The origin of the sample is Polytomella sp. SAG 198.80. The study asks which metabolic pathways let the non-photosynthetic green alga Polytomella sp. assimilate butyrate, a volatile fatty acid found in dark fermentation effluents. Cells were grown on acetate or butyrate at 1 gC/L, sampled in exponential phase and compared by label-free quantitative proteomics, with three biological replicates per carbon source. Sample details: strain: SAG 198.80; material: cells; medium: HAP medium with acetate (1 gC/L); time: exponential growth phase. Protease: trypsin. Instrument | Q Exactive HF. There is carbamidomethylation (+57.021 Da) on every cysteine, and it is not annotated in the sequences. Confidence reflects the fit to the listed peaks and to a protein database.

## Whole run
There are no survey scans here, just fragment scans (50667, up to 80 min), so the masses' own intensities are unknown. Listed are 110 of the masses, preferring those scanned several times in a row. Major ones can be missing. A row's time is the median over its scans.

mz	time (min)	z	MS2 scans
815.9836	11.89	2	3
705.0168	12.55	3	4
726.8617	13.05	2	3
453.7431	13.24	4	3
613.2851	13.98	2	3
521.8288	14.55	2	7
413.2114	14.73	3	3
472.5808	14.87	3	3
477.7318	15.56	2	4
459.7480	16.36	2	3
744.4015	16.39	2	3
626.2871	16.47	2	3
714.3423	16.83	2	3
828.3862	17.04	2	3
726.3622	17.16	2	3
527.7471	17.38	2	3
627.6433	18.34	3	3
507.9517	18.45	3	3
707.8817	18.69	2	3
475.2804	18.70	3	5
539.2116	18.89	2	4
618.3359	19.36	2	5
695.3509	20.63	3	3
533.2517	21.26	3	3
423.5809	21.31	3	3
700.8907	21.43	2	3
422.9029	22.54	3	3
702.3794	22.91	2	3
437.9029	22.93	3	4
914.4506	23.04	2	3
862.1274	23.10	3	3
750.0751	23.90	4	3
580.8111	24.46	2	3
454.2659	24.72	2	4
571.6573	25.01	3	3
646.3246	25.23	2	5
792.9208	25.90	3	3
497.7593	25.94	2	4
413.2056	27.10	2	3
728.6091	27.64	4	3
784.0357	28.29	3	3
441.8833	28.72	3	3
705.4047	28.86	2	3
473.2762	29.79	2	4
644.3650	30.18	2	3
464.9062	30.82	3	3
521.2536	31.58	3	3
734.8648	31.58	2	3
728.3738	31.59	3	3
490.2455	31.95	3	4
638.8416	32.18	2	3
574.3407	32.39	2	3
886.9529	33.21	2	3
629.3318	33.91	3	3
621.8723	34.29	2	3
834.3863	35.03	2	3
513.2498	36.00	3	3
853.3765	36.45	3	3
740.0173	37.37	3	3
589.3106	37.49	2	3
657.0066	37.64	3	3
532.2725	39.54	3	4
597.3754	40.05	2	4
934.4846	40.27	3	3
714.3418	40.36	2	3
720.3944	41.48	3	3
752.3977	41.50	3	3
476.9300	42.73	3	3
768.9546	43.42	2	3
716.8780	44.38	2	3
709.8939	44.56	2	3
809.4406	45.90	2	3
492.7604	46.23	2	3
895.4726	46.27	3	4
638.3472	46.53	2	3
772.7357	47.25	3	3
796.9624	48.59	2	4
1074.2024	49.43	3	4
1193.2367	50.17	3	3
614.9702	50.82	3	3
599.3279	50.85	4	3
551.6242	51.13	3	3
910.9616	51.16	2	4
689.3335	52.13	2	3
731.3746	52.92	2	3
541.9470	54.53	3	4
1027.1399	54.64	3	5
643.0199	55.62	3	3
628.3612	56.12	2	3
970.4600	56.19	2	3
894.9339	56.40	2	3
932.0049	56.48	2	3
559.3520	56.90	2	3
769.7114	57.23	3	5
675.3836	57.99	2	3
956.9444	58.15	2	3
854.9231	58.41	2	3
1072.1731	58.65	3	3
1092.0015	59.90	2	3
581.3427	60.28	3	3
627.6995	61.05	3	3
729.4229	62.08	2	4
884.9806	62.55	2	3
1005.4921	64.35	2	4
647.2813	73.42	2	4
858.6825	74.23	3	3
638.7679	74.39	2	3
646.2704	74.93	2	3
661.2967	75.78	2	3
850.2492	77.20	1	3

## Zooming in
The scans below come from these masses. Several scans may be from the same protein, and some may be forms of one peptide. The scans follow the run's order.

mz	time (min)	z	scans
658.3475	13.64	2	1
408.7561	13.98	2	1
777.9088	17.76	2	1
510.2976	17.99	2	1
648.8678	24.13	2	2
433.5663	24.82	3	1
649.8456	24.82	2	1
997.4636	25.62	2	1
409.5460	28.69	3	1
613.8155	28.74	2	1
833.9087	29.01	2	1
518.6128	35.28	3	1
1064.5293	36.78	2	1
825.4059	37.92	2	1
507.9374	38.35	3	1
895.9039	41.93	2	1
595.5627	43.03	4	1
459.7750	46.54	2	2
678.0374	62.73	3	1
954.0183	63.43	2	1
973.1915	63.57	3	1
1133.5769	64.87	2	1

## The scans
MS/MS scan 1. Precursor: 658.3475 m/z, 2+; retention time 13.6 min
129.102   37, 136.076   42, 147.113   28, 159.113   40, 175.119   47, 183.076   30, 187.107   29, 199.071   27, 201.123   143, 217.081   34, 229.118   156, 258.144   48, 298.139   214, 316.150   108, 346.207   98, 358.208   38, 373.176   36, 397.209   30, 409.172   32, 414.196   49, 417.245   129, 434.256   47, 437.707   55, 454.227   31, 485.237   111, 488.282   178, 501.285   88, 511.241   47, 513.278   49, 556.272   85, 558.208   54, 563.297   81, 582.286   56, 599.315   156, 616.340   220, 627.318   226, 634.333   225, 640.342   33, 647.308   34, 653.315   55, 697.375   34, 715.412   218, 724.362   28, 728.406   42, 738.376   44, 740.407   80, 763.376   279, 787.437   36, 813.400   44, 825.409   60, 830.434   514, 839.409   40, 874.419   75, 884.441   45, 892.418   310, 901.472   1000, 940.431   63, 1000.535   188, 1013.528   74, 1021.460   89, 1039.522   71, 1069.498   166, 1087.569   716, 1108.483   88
Peaks accounted for: y1 147.113 | y3 346.207 | y4 417.245 | y5 488.282 | y6 616.340 | y7 715.412 | y7^2 358.208 | y8 830.434 | y9 901.472 | y10 1000.535 | y11 1087.569 | b2 229.118 | b3 316.150 | y1-H2O 129.102 | y2-NH3 258.144 | y6-NH3 599.315 | y9-NH3 884.441 | b3-H2O 298.139 | b4-H2O 397.209 | a2 201.123 | internal SV-CO 159.113 | internal SV 187.107 | internal ES-H2O 199.071 | internal ES 217.081 | internal ADVQ 414.196
Best hit: VESVADVQAAAQK (99%)
From: ATP-grasp domain-containing protein (PPAR00522_LOCUS8737, A0A7S0V287, Polytomella parva)

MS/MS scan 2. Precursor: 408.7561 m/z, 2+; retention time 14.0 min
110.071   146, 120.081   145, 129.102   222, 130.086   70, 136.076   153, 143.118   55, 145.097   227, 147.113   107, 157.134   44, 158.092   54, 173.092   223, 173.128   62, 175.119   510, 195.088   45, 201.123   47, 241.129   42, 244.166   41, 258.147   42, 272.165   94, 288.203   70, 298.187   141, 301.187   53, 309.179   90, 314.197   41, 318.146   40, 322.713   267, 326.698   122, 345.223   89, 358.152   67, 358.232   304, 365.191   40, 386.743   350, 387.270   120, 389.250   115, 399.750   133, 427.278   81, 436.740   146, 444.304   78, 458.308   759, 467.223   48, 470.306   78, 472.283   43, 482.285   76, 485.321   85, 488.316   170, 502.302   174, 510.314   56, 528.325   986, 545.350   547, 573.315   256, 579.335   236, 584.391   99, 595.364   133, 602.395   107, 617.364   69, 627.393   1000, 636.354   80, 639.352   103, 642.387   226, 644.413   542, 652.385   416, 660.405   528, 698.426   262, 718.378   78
Peaks accounted for: y1 175.119 | y3 389.250 | y4 545.350 | y5 644.413 | y5^2 322.713 | y6^2 358.232 | b2 173.092 | b6 642.387 | y1-NH3 158.092 | y4-NH3 528.325 | y5-NH3 627.393 | y5-NH3^2 314.197 | y6-NH3 698.426 | a2 145.097 | a3 244.166 | precursor-H2O^2 399.750 | internal VRLT 470.306
Best hit: TAVRLTR (75%)
From: Uncharacterized protein (PPAR00522_LOCUS20526, A0A7S0YPE7, Polytomella parva), if the peptide is right
Another precursor seems to contribute: M[+15.9949]VAIVDPHVAR [z=3] - b3 318.146 | y3 345.223 | y4 482.285 | y5 579.335

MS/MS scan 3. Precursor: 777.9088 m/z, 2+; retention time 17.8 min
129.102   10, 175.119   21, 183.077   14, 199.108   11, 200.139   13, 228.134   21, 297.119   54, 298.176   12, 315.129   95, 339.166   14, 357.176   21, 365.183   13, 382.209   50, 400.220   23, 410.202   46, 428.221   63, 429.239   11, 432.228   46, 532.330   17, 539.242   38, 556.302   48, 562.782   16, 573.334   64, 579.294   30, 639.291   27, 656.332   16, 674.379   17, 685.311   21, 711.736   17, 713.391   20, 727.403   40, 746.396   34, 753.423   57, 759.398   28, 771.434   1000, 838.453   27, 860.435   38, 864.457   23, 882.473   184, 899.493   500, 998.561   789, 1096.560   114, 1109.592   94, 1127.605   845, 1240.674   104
Peaks accounted for: y1 175.119 | y5 573.334 | y6 674.379 | y7 771.434 | y8 899.493 | y9 998.561 | y10 1127.605 | y11 1240.674 | y13^2 713.391 | b3 315.129 | b6 656.332 | y5-NH3 556.302 | y7-H2O 753.423 | y8-NH3 882.473 | y10-H2O 1109.592 | b2-H2O 183.077 | b3-H2O 297.119 | b4-H2O 410.202 | b5-H2O 539.242 | b6-NH3 639.291 | internal PT 199.108 | internal NI-CO 200.139 | internal NI 228.134 | internal NIE-H2O 339.166 | internal NIE 357.176
Best hit: EANIEVQPTPSTIR (99%)
From: ATP-grasp domain-containing protein (PPAR00522_LOCUS8737, A0A7S0V287, Polytomella parva)

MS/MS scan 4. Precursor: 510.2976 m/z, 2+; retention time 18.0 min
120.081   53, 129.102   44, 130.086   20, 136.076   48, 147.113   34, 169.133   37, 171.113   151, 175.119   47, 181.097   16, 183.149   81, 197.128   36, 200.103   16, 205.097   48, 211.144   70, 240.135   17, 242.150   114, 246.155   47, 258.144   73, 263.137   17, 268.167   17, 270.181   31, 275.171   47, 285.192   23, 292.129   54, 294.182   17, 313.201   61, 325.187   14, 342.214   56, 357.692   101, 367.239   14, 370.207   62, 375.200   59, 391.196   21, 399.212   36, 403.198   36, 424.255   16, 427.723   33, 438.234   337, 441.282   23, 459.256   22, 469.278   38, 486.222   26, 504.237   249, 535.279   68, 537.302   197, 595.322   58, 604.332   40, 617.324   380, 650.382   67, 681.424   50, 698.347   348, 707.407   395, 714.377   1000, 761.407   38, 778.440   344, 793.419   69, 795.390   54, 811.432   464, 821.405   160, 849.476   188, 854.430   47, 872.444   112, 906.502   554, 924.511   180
Peaks accounted for: y1 147.113 | y2 275.171 | y3 438.234 | y4 537.302 | y5 650.382 | y6 707.407 | y7 778.440 | y8 849.476 | y9 906.502 | b2 171.113 | b3 242.150 | b5 370.207 | y1-H2O 129.102 | y1-NH3 130.086 | y2-NH3 258.144 | a5 342.214 | internal GAA 200.103 | internal GLV 270.181 | internal VYQ 391.196 | Y immonium 136.076
Best hit: LGAAGLVYQK (99%)
From: GST N-terminal domain-containing protein (PPAR00522_LOCUS17437, A0A7S0VEM9, Polytomella parva)

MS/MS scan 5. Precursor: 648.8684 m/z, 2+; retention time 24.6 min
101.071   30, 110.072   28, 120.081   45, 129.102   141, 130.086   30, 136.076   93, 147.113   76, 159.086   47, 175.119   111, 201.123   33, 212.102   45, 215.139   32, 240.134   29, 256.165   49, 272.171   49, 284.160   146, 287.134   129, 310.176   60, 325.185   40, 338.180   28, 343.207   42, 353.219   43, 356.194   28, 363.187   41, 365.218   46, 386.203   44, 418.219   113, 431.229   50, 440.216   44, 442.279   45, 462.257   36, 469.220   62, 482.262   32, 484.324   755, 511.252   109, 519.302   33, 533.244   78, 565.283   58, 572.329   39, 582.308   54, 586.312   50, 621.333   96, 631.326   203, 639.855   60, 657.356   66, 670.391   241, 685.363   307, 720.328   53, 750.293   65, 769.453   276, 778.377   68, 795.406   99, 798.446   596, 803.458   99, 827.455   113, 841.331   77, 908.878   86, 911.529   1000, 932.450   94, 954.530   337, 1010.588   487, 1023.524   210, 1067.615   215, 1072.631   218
Peaks accounted for: y1 175.119 | y2 272.171 | y3 343.207 | y4 442.279 | y6 685.363 | y7 798.446 | y8 911.529 | b3 287.134 | b4 386.203 | b9 954.530 | b5-NH3 482.262 | precursor-H2O^2 639.855 | Q immonium 101.071
Best hit: TGQVLLNEVAPR (99%)
From: ATP-grasp domain-containing protein (PPAR00522_LOCUS8737, A0A7S0V287, Polytomella parva)

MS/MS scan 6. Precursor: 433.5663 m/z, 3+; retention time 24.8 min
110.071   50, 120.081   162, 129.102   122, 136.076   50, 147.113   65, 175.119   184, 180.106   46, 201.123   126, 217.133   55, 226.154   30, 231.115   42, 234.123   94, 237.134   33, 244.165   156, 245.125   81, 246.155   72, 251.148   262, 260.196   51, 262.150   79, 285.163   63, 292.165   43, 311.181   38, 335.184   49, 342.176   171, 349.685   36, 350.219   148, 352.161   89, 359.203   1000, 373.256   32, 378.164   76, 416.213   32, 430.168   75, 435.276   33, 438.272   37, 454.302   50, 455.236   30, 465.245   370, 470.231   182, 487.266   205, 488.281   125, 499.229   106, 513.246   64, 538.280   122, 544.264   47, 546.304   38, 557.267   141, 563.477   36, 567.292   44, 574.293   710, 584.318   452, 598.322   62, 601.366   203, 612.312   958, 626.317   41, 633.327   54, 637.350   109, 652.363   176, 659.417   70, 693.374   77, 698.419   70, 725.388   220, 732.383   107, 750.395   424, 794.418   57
Peaks accounted for: y1 175.119 | y2 262.150 | y3 359.203 | y3^2 180.106 | y4 487.266 | y5 574.293 | b2 251.148 | b3 350.219 | b4 465.245 | b5 612.312 | y2-NH3 245.125 | y3-NH3 342.176 | y4-NH3 470.231 | y5-NH3 557.267 | y6-H2O^2 335.184 | b7-H2O 794.418 | a5 584.318 | internal LS 201.123 | internal HV 237.134 | internal HVD 352.161 | internal HVDF 499.229 | H immonium 110.071 | F immonium 120.081
Best hit: LHVDFLSQPSR (99%)
From: GST N-terminal domain-containing protein (PPAR00522_LOCUS17437, A0A7S0VEM9, Polytomella parva)

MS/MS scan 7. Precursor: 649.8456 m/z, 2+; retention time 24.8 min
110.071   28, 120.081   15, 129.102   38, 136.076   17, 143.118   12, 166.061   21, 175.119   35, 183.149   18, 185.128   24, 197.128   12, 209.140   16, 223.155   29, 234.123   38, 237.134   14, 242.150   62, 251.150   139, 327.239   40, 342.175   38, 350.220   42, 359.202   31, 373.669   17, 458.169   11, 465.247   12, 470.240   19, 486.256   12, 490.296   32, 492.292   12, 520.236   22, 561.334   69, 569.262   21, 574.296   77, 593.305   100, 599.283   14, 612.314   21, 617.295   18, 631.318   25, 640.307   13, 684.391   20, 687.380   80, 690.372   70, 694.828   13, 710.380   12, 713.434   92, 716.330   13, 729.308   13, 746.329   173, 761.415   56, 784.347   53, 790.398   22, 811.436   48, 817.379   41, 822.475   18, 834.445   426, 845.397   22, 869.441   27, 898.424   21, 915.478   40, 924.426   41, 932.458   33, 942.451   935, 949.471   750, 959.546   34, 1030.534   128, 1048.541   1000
The same neutral mass as scan 6, in a different charge state and at about the same time. Shared peaks include scan 6's b2, b3, b4, b5, y1, y3 and y5.
Peaks accounted for: y1 175.119 | y3 359.202 | y5 574.296 | y6 687.380 | y7 834.445 | y8 949.471 | y9 1048.541 | y10^2 593.305 | b2 251.150 | b3 350.220 | b4 465.247 | b5 612.314 | y3-NH3 342.175 | y4-NH3 470.240 | y8-NH3 932.458 | y9-H2O 1030.534 | a2 223.155 | internal HV-CO 209.140 | internal HV 237.134 | H immonium 110.071 | F immonium 120.081
Best hit: LHVDFLSQPSR (99%)
From: GST N-terminal domain-containing protein (PPAR00522_LOCUS17437, A0A7S0VEM9, Polytomella parva)

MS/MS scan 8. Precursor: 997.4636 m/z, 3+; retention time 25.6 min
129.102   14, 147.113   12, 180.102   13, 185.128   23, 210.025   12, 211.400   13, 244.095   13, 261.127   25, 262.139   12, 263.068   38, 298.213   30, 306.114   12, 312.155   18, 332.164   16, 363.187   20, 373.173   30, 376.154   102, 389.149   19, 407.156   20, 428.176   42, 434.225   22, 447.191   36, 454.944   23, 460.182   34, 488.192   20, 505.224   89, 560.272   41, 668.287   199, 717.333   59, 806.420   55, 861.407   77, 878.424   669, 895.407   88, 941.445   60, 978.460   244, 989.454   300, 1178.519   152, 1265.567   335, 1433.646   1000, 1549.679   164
Peaks accounted for: -
Best hit: no peptide assigned

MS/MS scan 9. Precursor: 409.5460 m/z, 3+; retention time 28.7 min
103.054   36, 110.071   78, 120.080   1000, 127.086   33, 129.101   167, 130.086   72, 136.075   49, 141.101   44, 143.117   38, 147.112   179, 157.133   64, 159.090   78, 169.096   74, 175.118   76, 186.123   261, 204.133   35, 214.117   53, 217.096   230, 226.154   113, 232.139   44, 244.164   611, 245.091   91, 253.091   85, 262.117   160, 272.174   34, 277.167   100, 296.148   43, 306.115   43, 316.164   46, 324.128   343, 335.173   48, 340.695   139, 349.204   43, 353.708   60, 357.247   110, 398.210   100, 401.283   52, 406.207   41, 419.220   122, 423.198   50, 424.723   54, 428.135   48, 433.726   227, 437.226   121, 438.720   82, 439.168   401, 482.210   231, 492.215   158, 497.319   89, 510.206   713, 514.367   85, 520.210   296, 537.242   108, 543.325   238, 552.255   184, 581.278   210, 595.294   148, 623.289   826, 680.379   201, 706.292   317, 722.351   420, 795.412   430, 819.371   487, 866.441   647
Peaks accounted for: y1 147.112 | y2 244.164 | y3 357.247 | y4 543.325 | y5 680.379 | y5^2 340.695 | y6 795.412 | y6^2 398.210 | y7 866.441 | y7^2 433.726 | b2 262.117 | y1-H2O 129.101 | y1-NH3 130.086 | y2-H2O 226.154 | y7-H2O^2 424.723 | b2-NH3 245.091 | internal ADH 324.128 | internal VADH 423.198 | internal HWL 437.226 | internal DHW 439.168 | internal ADHW 510.206 | internal DHWL 552.255 | H immonium 110.071 | F immonium 120.080 | W immonium 159.090
Best hit: FNVADHWLPK (99%)
From: GST N-terminal domain-containing protein (PPAR00522_LOCUS17437, A0A7S0VEM9, Polytomella parva)

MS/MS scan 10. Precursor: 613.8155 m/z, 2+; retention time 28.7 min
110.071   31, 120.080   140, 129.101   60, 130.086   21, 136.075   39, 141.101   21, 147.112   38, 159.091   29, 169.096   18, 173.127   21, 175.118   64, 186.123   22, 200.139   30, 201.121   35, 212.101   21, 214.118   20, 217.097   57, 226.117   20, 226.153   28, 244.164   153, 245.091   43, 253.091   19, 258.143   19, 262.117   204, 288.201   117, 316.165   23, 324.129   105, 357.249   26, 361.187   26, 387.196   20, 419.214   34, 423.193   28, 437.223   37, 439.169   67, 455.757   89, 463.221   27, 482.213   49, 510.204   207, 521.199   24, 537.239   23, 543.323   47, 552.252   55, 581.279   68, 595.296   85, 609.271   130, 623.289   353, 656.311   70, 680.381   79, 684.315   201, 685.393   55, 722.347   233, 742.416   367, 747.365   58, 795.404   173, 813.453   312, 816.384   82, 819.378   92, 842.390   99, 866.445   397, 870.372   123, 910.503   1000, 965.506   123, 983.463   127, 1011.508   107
The same neutral mass as scan 9, in a different charge state and at about the same time. The peaks in common include scan 9's b2, y1, y2, y3, y4, y5, y6 and y7.
Peaks accounted for: y1 147.112 | y2 244.164 | y3 357.249 | y4 543.323 | y5 680.381 | y6 795.404 | y7 866.445 | y8 965.506 | b2 262.117 | b3 361.187 | b6 684.315 | b7 870.372 | b8 983.463 | y1-H2O 129.101 | y1-NH3 130.086 | y2-H2O 226.153 | b2-NH3 245.091 | a6 656.311 | a7 842.390 | internal ADH 324.129 | internal VADH 423.193 | internal HWL 437.223 | internal DHW 439.169 | internal ADHW 510.204 | internal DHWL 552.252 | H immonium 110.071 | F immonium 120.080 | W immonium 159.091
Best hit: FNVADHWLPK (99%)
From: GST N-terminal domain-containing protein (PPAR00522_LOCUS17437, A0A7S0VEM9, Polytomella parva)

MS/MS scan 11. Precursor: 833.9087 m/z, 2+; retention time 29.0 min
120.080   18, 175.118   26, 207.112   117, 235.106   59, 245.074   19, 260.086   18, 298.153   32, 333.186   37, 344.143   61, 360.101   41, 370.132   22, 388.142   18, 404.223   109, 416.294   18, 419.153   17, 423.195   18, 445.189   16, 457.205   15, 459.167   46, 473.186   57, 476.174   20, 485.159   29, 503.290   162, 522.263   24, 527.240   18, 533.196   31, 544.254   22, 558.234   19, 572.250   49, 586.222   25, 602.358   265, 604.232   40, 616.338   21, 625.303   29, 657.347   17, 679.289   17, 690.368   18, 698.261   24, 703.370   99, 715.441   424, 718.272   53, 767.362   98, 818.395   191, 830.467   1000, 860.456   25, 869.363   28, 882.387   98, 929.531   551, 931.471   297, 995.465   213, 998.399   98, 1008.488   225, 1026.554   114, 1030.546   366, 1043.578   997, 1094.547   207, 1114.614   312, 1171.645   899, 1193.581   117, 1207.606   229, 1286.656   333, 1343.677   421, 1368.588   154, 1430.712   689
Peaks accounted for: y1 175.118 | y4 522.263 | y7 767.362 | y8 882.387 | y9 995.465 | y10 1094.547 | b3 344.143 | b4 473.186 | b5 572.250 | y6-CH4SO 616.338 | y7-CH4SO 703.370 | y8-CH4SO 818.395 | y9-CH4SO 931.471 | y10-CH4SO 1030.546 | a4 445.189 | a5 544.254
Best hit: LDDEVVLDSSAIM[+15.9949]SR selected as M+1 (80%)
From: Prostaglandin E synthase 2 (PPAR00522_LOCUS386, A0A7S0Y748, Polytomella parva), if the peptide is right

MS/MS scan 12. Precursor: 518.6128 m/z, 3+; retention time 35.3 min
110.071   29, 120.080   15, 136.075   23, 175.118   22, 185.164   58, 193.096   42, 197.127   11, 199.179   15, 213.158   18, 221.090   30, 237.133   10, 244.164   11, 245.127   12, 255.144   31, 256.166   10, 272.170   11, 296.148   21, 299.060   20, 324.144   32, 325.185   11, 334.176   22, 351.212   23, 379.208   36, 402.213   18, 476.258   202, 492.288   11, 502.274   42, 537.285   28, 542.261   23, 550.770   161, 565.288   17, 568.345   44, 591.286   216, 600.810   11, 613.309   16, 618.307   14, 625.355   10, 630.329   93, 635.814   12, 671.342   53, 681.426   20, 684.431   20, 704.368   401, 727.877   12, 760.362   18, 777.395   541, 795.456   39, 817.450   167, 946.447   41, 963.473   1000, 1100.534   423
Peaks accounted for: y1 175.118 | y4 502.274 | y5 630.329 | y6 777.395 | y7 963.473 | y8 1100.534 | y8^2 550.770 | y11^2 671.342 | y12^2 727.877 | b2 213.158 | y5-NH3 613.309 | y6-NH3 760.362 | y7-NH3 946.447 | y8-NH3^2 542.261 | a2 185.164 | internal VH 237.133 | internal LAA 256.166 | internal HW-CO 296.148 | internal HW 324.144 | internal AAVH 379.208 | H immonium 110.071 | F immonium 120.080
Best hit: VLAAVHWFQNNVR (99%)
From: GST N-terminal domain-containing protein (PPAR00522_LOCUS17437, A0A7S0VEM9, Polytomella parva)

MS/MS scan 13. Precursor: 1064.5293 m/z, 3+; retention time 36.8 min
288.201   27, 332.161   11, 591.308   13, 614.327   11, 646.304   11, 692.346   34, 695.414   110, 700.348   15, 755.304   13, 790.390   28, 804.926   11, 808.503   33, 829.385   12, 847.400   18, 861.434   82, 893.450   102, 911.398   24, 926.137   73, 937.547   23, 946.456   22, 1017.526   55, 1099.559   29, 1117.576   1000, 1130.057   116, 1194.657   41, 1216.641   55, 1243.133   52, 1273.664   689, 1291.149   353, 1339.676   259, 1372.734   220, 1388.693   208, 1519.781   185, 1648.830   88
Peaks accounted for: y6 695.414 | y7 808.503 | y8 937.547 | y14^2 804.926 | y18^2 1017.526 | y22^2 1243.133 | y25^2 1388.693
Best hit: GNFPPPPPQPEPNVDEN[+0.9840]GIKEELPPVVQR (75%)
From: GST N-terminal domain-containing protein (PPAR00522_LOCUS17437, A0A7S0VEM9, Polytomella parva), if the peptide is right

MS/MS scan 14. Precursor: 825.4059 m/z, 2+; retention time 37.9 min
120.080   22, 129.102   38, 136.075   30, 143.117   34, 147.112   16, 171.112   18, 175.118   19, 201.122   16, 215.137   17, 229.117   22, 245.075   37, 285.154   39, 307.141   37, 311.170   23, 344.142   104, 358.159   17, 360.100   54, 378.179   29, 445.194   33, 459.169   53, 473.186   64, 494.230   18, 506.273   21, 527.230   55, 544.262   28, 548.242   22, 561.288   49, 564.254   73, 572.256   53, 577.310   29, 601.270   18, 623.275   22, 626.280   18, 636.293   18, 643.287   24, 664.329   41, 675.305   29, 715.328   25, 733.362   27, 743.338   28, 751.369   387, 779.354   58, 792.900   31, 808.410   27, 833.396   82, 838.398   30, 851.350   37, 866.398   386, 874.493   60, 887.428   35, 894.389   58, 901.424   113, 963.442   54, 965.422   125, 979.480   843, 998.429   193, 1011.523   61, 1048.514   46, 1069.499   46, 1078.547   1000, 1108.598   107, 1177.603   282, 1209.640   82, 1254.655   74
Peaks accounted for: y1 175.118 | y4 506.273 | y5 577.310 | y7 751.369 | y8 866.398 | y9 979.480 | y10 1078.547 | y11 1177.603 | b2 229.117 | b3 344.142 | b4 473.186 | b5 572.256 | y7-H2O 733.362 | a2 201.122 | internal DE 245.075 | internal DDE 360.100 | internal DDEV 459.169
Best hit: LDDEVVLDSSAIMSR (99%)
From: Prostaglandin E synthase 2 (PPAR00522_LOCUS386, A0A7S0Y748, Polytomella parva)

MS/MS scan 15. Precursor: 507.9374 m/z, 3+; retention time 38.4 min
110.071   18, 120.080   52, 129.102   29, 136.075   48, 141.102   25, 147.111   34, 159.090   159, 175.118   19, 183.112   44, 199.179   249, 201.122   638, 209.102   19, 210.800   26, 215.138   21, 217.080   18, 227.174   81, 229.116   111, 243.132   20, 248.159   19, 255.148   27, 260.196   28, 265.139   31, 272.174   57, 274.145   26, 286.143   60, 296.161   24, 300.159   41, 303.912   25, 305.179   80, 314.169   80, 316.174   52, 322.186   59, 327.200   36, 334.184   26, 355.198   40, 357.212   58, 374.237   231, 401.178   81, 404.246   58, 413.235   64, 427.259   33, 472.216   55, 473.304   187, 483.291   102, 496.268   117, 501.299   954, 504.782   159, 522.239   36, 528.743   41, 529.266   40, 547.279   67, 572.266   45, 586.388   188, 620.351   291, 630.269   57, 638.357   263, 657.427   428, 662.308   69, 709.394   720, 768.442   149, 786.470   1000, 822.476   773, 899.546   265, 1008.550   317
Peaks accounted for: y1 147.111 | y2 248.159 | y3 305.179 | y4 404.246 | y5 501.299 | y6 638.357 | y7 709.394 | y7^2 355.198 | y8 822.476 | y9 1008.550 | y9^2 504.782 | b2 229.116 | y1-H2O 129.102 | y5-H2O 483.291 | y6-H2O 620.351 | y9-NH3^2 496.268 | a2 201.122 | internal AH 209.102 | internal LAH 322.186 | internal HPV 334.184 | internal DVW 401.178 | internal ADVW 472.216 | H immonium 110.071 | W immonium 159.090
Best hit: DLADVWLAHPVGTK (99%)
From: GST N-terminal domain-containing protein (PPAR00522_LOCUS17437, A0A7S0VEM9, Polytomella parva)

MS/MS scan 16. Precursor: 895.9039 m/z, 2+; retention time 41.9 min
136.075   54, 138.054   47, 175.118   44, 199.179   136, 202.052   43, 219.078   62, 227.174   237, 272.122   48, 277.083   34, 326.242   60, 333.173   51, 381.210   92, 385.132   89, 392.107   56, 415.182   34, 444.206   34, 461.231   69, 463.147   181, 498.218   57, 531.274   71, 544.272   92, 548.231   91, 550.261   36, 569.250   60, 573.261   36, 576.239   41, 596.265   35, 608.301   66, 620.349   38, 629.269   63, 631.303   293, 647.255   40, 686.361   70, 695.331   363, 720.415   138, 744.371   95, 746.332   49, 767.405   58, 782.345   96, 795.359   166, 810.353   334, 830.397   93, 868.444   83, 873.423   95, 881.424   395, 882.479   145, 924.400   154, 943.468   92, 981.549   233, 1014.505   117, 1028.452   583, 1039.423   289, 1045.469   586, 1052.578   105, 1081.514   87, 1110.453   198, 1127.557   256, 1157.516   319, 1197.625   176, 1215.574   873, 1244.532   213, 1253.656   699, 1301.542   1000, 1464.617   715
Peaks accounted for: y3 381.210 | y4 544.272 | y5 631.303 | y7 873.423 | y9 1045.469 | y11 1215.574 | y11^2 608.301 | b2 219.078 | b4 463.147 | b5 576.239 | b7 746.332 | y9-NH3 1028.452 | b6-CH4SO 569.250 | a5 548.231 | internal M[+15.9949]ED 392.107 | internal EDIG 415.182 | Y immonium 136.075
Best hit: AM[+15.9949]EDIGLGDEISYFSK (99%)
From: Uncharacterized protein (PPAR00522_LOCUS1566, A0A7S0UQ66, Polytomella parva)

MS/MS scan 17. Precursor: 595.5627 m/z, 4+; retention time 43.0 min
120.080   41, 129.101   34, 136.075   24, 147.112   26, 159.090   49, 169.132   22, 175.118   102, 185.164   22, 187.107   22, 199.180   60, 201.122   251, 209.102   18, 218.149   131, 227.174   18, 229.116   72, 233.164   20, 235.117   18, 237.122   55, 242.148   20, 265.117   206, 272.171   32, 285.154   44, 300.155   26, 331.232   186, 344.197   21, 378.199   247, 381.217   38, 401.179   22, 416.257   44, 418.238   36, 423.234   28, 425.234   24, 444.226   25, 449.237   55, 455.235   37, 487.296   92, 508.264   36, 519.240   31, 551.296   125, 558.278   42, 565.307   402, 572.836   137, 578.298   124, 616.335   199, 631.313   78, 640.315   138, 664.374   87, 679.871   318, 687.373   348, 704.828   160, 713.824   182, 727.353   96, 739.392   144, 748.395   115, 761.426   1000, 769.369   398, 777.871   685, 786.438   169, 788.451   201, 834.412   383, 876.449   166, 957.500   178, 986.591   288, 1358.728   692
Peaks accounted for: y1 175.118 | y4 418.238 | y5 565.307 | y6 664.374 | y7 761.426 | y7^2 381.217 | y8 876.449 | y13 1358.728 | y13^2 679.871 | y14^2 748.395 | b2 229.116 | b3 300.155 | y14-H2O^2 739.392 | a2 201.122 | internal PVF 344.197 | internal DVW 401.179 | internal WLAH 508.264 | F immonium 120.080 | W immonium 159.090
Best hit: DLADVWLAHPVGTKDPVFVSGR (90%)
From: GST N-terminal domain-containing protein (PPAR00522_LOCUS17437, A0A7S0VEM9, Polytomella parva)

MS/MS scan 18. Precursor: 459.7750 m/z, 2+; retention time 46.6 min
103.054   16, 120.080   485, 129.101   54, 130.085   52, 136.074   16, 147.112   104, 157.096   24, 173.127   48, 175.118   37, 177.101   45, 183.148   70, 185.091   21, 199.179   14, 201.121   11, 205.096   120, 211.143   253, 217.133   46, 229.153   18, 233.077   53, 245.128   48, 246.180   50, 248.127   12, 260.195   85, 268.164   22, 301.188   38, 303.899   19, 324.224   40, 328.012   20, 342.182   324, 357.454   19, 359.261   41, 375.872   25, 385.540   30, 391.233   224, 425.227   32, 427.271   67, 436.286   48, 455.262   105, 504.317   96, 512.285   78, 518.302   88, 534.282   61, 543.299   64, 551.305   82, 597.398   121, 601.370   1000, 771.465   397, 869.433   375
Peaks accounted for: y1 147.112 | y2 260.195 | y3 391.233 | y4 504.317 | y5 601.370 | y5^2 301.188 | b2 205.096 | y1-H2O 129.101 | y1-NH3 130.085 | a2 177.101 | internal LP-CO 183.148 | internal LP 211.143 | internal LM-CO 217.133 | internal LM 245.128 | internal GLP 268.164 | internal LPL 324.224 | internal PLM 342.182 | internal LPLM 455.262 | F immonium 120.080
Best hit: FGLPLMLK (99%)
From: ATP-grasp domain-containing protein (PPAR00522_LOCUS8737, A0A7S0V287, Polytomella parva)

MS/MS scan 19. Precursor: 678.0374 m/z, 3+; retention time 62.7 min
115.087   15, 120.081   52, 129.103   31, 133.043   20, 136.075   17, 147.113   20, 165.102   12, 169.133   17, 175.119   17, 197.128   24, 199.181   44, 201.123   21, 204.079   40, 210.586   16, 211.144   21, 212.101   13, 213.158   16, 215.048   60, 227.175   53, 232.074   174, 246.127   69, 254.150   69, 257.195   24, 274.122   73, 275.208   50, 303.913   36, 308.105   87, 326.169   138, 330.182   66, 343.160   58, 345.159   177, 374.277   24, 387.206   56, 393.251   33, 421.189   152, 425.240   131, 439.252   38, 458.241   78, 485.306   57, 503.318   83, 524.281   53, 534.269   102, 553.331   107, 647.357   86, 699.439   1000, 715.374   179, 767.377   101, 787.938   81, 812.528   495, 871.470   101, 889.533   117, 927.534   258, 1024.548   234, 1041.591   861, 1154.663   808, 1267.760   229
Peaks accounted for: y1 147.113 | y2 275.208 | y3 374.277 | y4 503.318 | y6 699.439 | y7 812.528 | y9 1041.591 | y11 1267.760 | y13^2 787.938 | b2 232.074 | b3 345.159 | b4 458.241 | y1-H2O 129.103 | y2-H2O 257.195 | y4-H2O 485.306 | a2 204.079 | internal PV-CO 169.133 | internal PV 197.128 | internal LL-CO 199.181 | internal LP 211.144 | internal LL 227.175 | internal CL-CO 246.127 | internal CL 274.122 | internal FC 308.105 | internal DLP 326.169 | internal LND 343.160 | internal CLL 387.206 | internal LFC 421.189 | internal DLPV 425.240 | internal LPVE 439.252 | internal PVEVK 553.331 | F immonium 120.081 | C(cam) immonium 133.043
Best hit: ACLLFCLLNDLPVEVKK (99%)
From: GST N-terminal domain-containing protein (PPAR00522_LOCUS17437, A0A7S0VEM9, Polytomella parva)

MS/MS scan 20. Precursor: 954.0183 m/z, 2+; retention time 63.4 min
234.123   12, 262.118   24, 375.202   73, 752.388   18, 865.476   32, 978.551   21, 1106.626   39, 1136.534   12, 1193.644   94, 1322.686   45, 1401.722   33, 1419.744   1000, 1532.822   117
Peaks accounted for: y6 752.388 | y7 865.476 | y8 978.551 | y10 1106.626 | y11 1193.644 | y12 1322.686 | b2 262.118 | b3 375.202 | b13 1419.744 | b14 1532.822 | b13-H2O 1401.722 | a2 234.123
Best hit: NFLLPESGAILTYLAER (99%)
From: GST N-terminal domain-containing protein (PPAR00522_LOCUS17437, A0A7S0VEM9, Polytomella parva)

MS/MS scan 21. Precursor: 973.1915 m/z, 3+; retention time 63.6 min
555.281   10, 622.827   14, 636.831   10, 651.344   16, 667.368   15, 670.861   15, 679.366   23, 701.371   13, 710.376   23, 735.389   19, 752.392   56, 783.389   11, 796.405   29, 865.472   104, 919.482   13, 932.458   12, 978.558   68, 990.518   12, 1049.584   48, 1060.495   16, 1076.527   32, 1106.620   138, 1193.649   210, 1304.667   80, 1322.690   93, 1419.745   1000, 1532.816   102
Compared with scan 20, this peptide measures about 1010.53 Da heavier. Shared peaks include that scan's y6, y7, y8, y10, y11 and y12.
Peaks accounted for: y5 651.344 | y6 752.392 | y7 865.472 | y8 978.558 | y9 1049.584 | y10 1106.620 | y11 1193.649 | y12 1322.690 | y13 1419.745 | y13^2 710.376 | y14 1532.816 | y23^2 1304.667 | b6 667.368 | b7 796.405 | b11^2 636.831 | y13-H2O^2 701.371
Best hit: VPLLEDESKNFLLPESGAILTYLAER (99%)
From: GST N-terminal domain-containing protein (PPAR00522_LOCUS17437, A0A7S0VEM9, Polytomella parva)

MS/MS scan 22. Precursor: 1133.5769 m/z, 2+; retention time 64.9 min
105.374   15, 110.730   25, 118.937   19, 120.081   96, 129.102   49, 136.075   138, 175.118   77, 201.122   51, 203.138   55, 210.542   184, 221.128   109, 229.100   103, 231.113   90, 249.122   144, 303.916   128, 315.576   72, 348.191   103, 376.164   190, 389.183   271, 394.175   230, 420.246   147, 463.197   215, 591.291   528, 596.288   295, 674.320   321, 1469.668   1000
Peaks accounted for: -
Best hit: no confident match

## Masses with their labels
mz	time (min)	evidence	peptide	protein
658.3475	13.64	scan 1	VESVADVQAAAQK	ATP-grasp domain-containing protein (A0A7S0V287)
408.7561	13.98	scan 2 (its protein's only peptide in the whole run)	TAVRLTR (uncertain)	Uncharacterized protein (A0A7S0YPE7), if the peptide is right (rests on one peptide)
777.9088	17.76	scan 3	EANIEVQPTPSTIR	ATP-grasp domain-containing protein (A0A7S0V287)
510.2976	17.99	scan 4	LGAAGLVYQK	GST N-terminal domain-containing protein (A0A7S0VEM9)
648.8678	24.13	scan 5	TGQVLLNEVAPR	ATP-grasp domain-containing protein (A0A7S0V287)
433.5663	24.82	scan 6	LHVDFLSQPSR	GST N-terminal domain-containing protein (A0A7S0VEM9)
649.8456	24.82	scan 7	LHVDFLSQPSR	GST N-terminal domain-containing protein (A0A7S0VEM9)
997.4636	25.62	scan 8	unknown	-
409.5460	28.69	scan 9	FNVADHWLPK	GST N-terminal domain-containing protein (A0A7S0VEM9)
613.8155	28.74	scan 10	FNVADHWLPK	GST N-terminal domain-containing protein (A0A7S0VEM9)
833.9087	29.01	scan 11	LDDEVVLDSSAIM[+15.9949]SR selected as M+1 (uncertain)	Prostaglandin E synthase 2 (A0A7S0Y748), if the peptide is right
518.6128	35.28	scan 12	VLAAVHWFQNNVR	GST N-terminal domain-containing protein (A0A7S0VEM9)
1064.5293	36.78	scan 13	GNFPPPPPQPEPNVDEN[+0.9840]GIKEELPPVVQR (uncertain)	GST N-terminal domain-containing protein (A0A7S0VEM9), if the peptide is right
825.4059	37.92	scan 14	LDDEVVLDSSAIMSR	Prostaglandin E synthase 2 (A0A7S0Y748)
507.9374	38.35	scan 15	DLADVWLAHPVGTK	GST N-terminal domain-containing protein (A0A7S0VEM9)
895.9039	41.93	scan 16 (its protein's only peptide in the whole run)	AM[+15.9949]EDIGLGDEISYFSK	Uncharacterized protein (A0A7S0UQ66) (rests on one peptide)
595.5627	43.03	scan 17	DLADVWLAHPVGTKDPVFVSGR	GST N-terminal domain-containing protein (A0A7S0VEM9)
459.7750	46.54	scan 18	FGLPLMLK	ATP-grasp domain-containing protein (A0A7S0V287)
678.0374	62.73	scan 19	ACLLFCLLNDLPVEVKK	GST N-terminal domain-containing protein (A0A7S0VEM9)
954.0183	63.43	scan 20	NFLLPESGAILTYLAER	GST N-terminal domain-containing protein (A0A7S0VEM9)
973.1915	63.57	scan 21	VPLLEDESKNFLLPESGAILTYLAER	GST N-terminal domain-containing protein (A0A7S0VEM9)
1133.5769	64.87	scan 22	unknown	-

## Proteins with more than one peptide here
- Scans 1, 3, 5 and 18: 4 peptides of ATP-grasp domain-containing protein (PPAR00522_LOCUS8737, A0A7S0V287, Polytomella parva). These scans cover residues 165-178, 203-223 and 341-352 of its 400 residues.
- Scans 4, 6, 7, 9, 10, 12, 15, 17, 19, 20 and 21: 9 peptides of GST N-terminal domain-containing protein (PPAR00522_LOCUS17437, A0A7S0VEM9, Polytomella parva). These scans cover residues 5-32, 54-89, 97-119 and 147-168 of its 282 residues. Scan 13 may belong here too.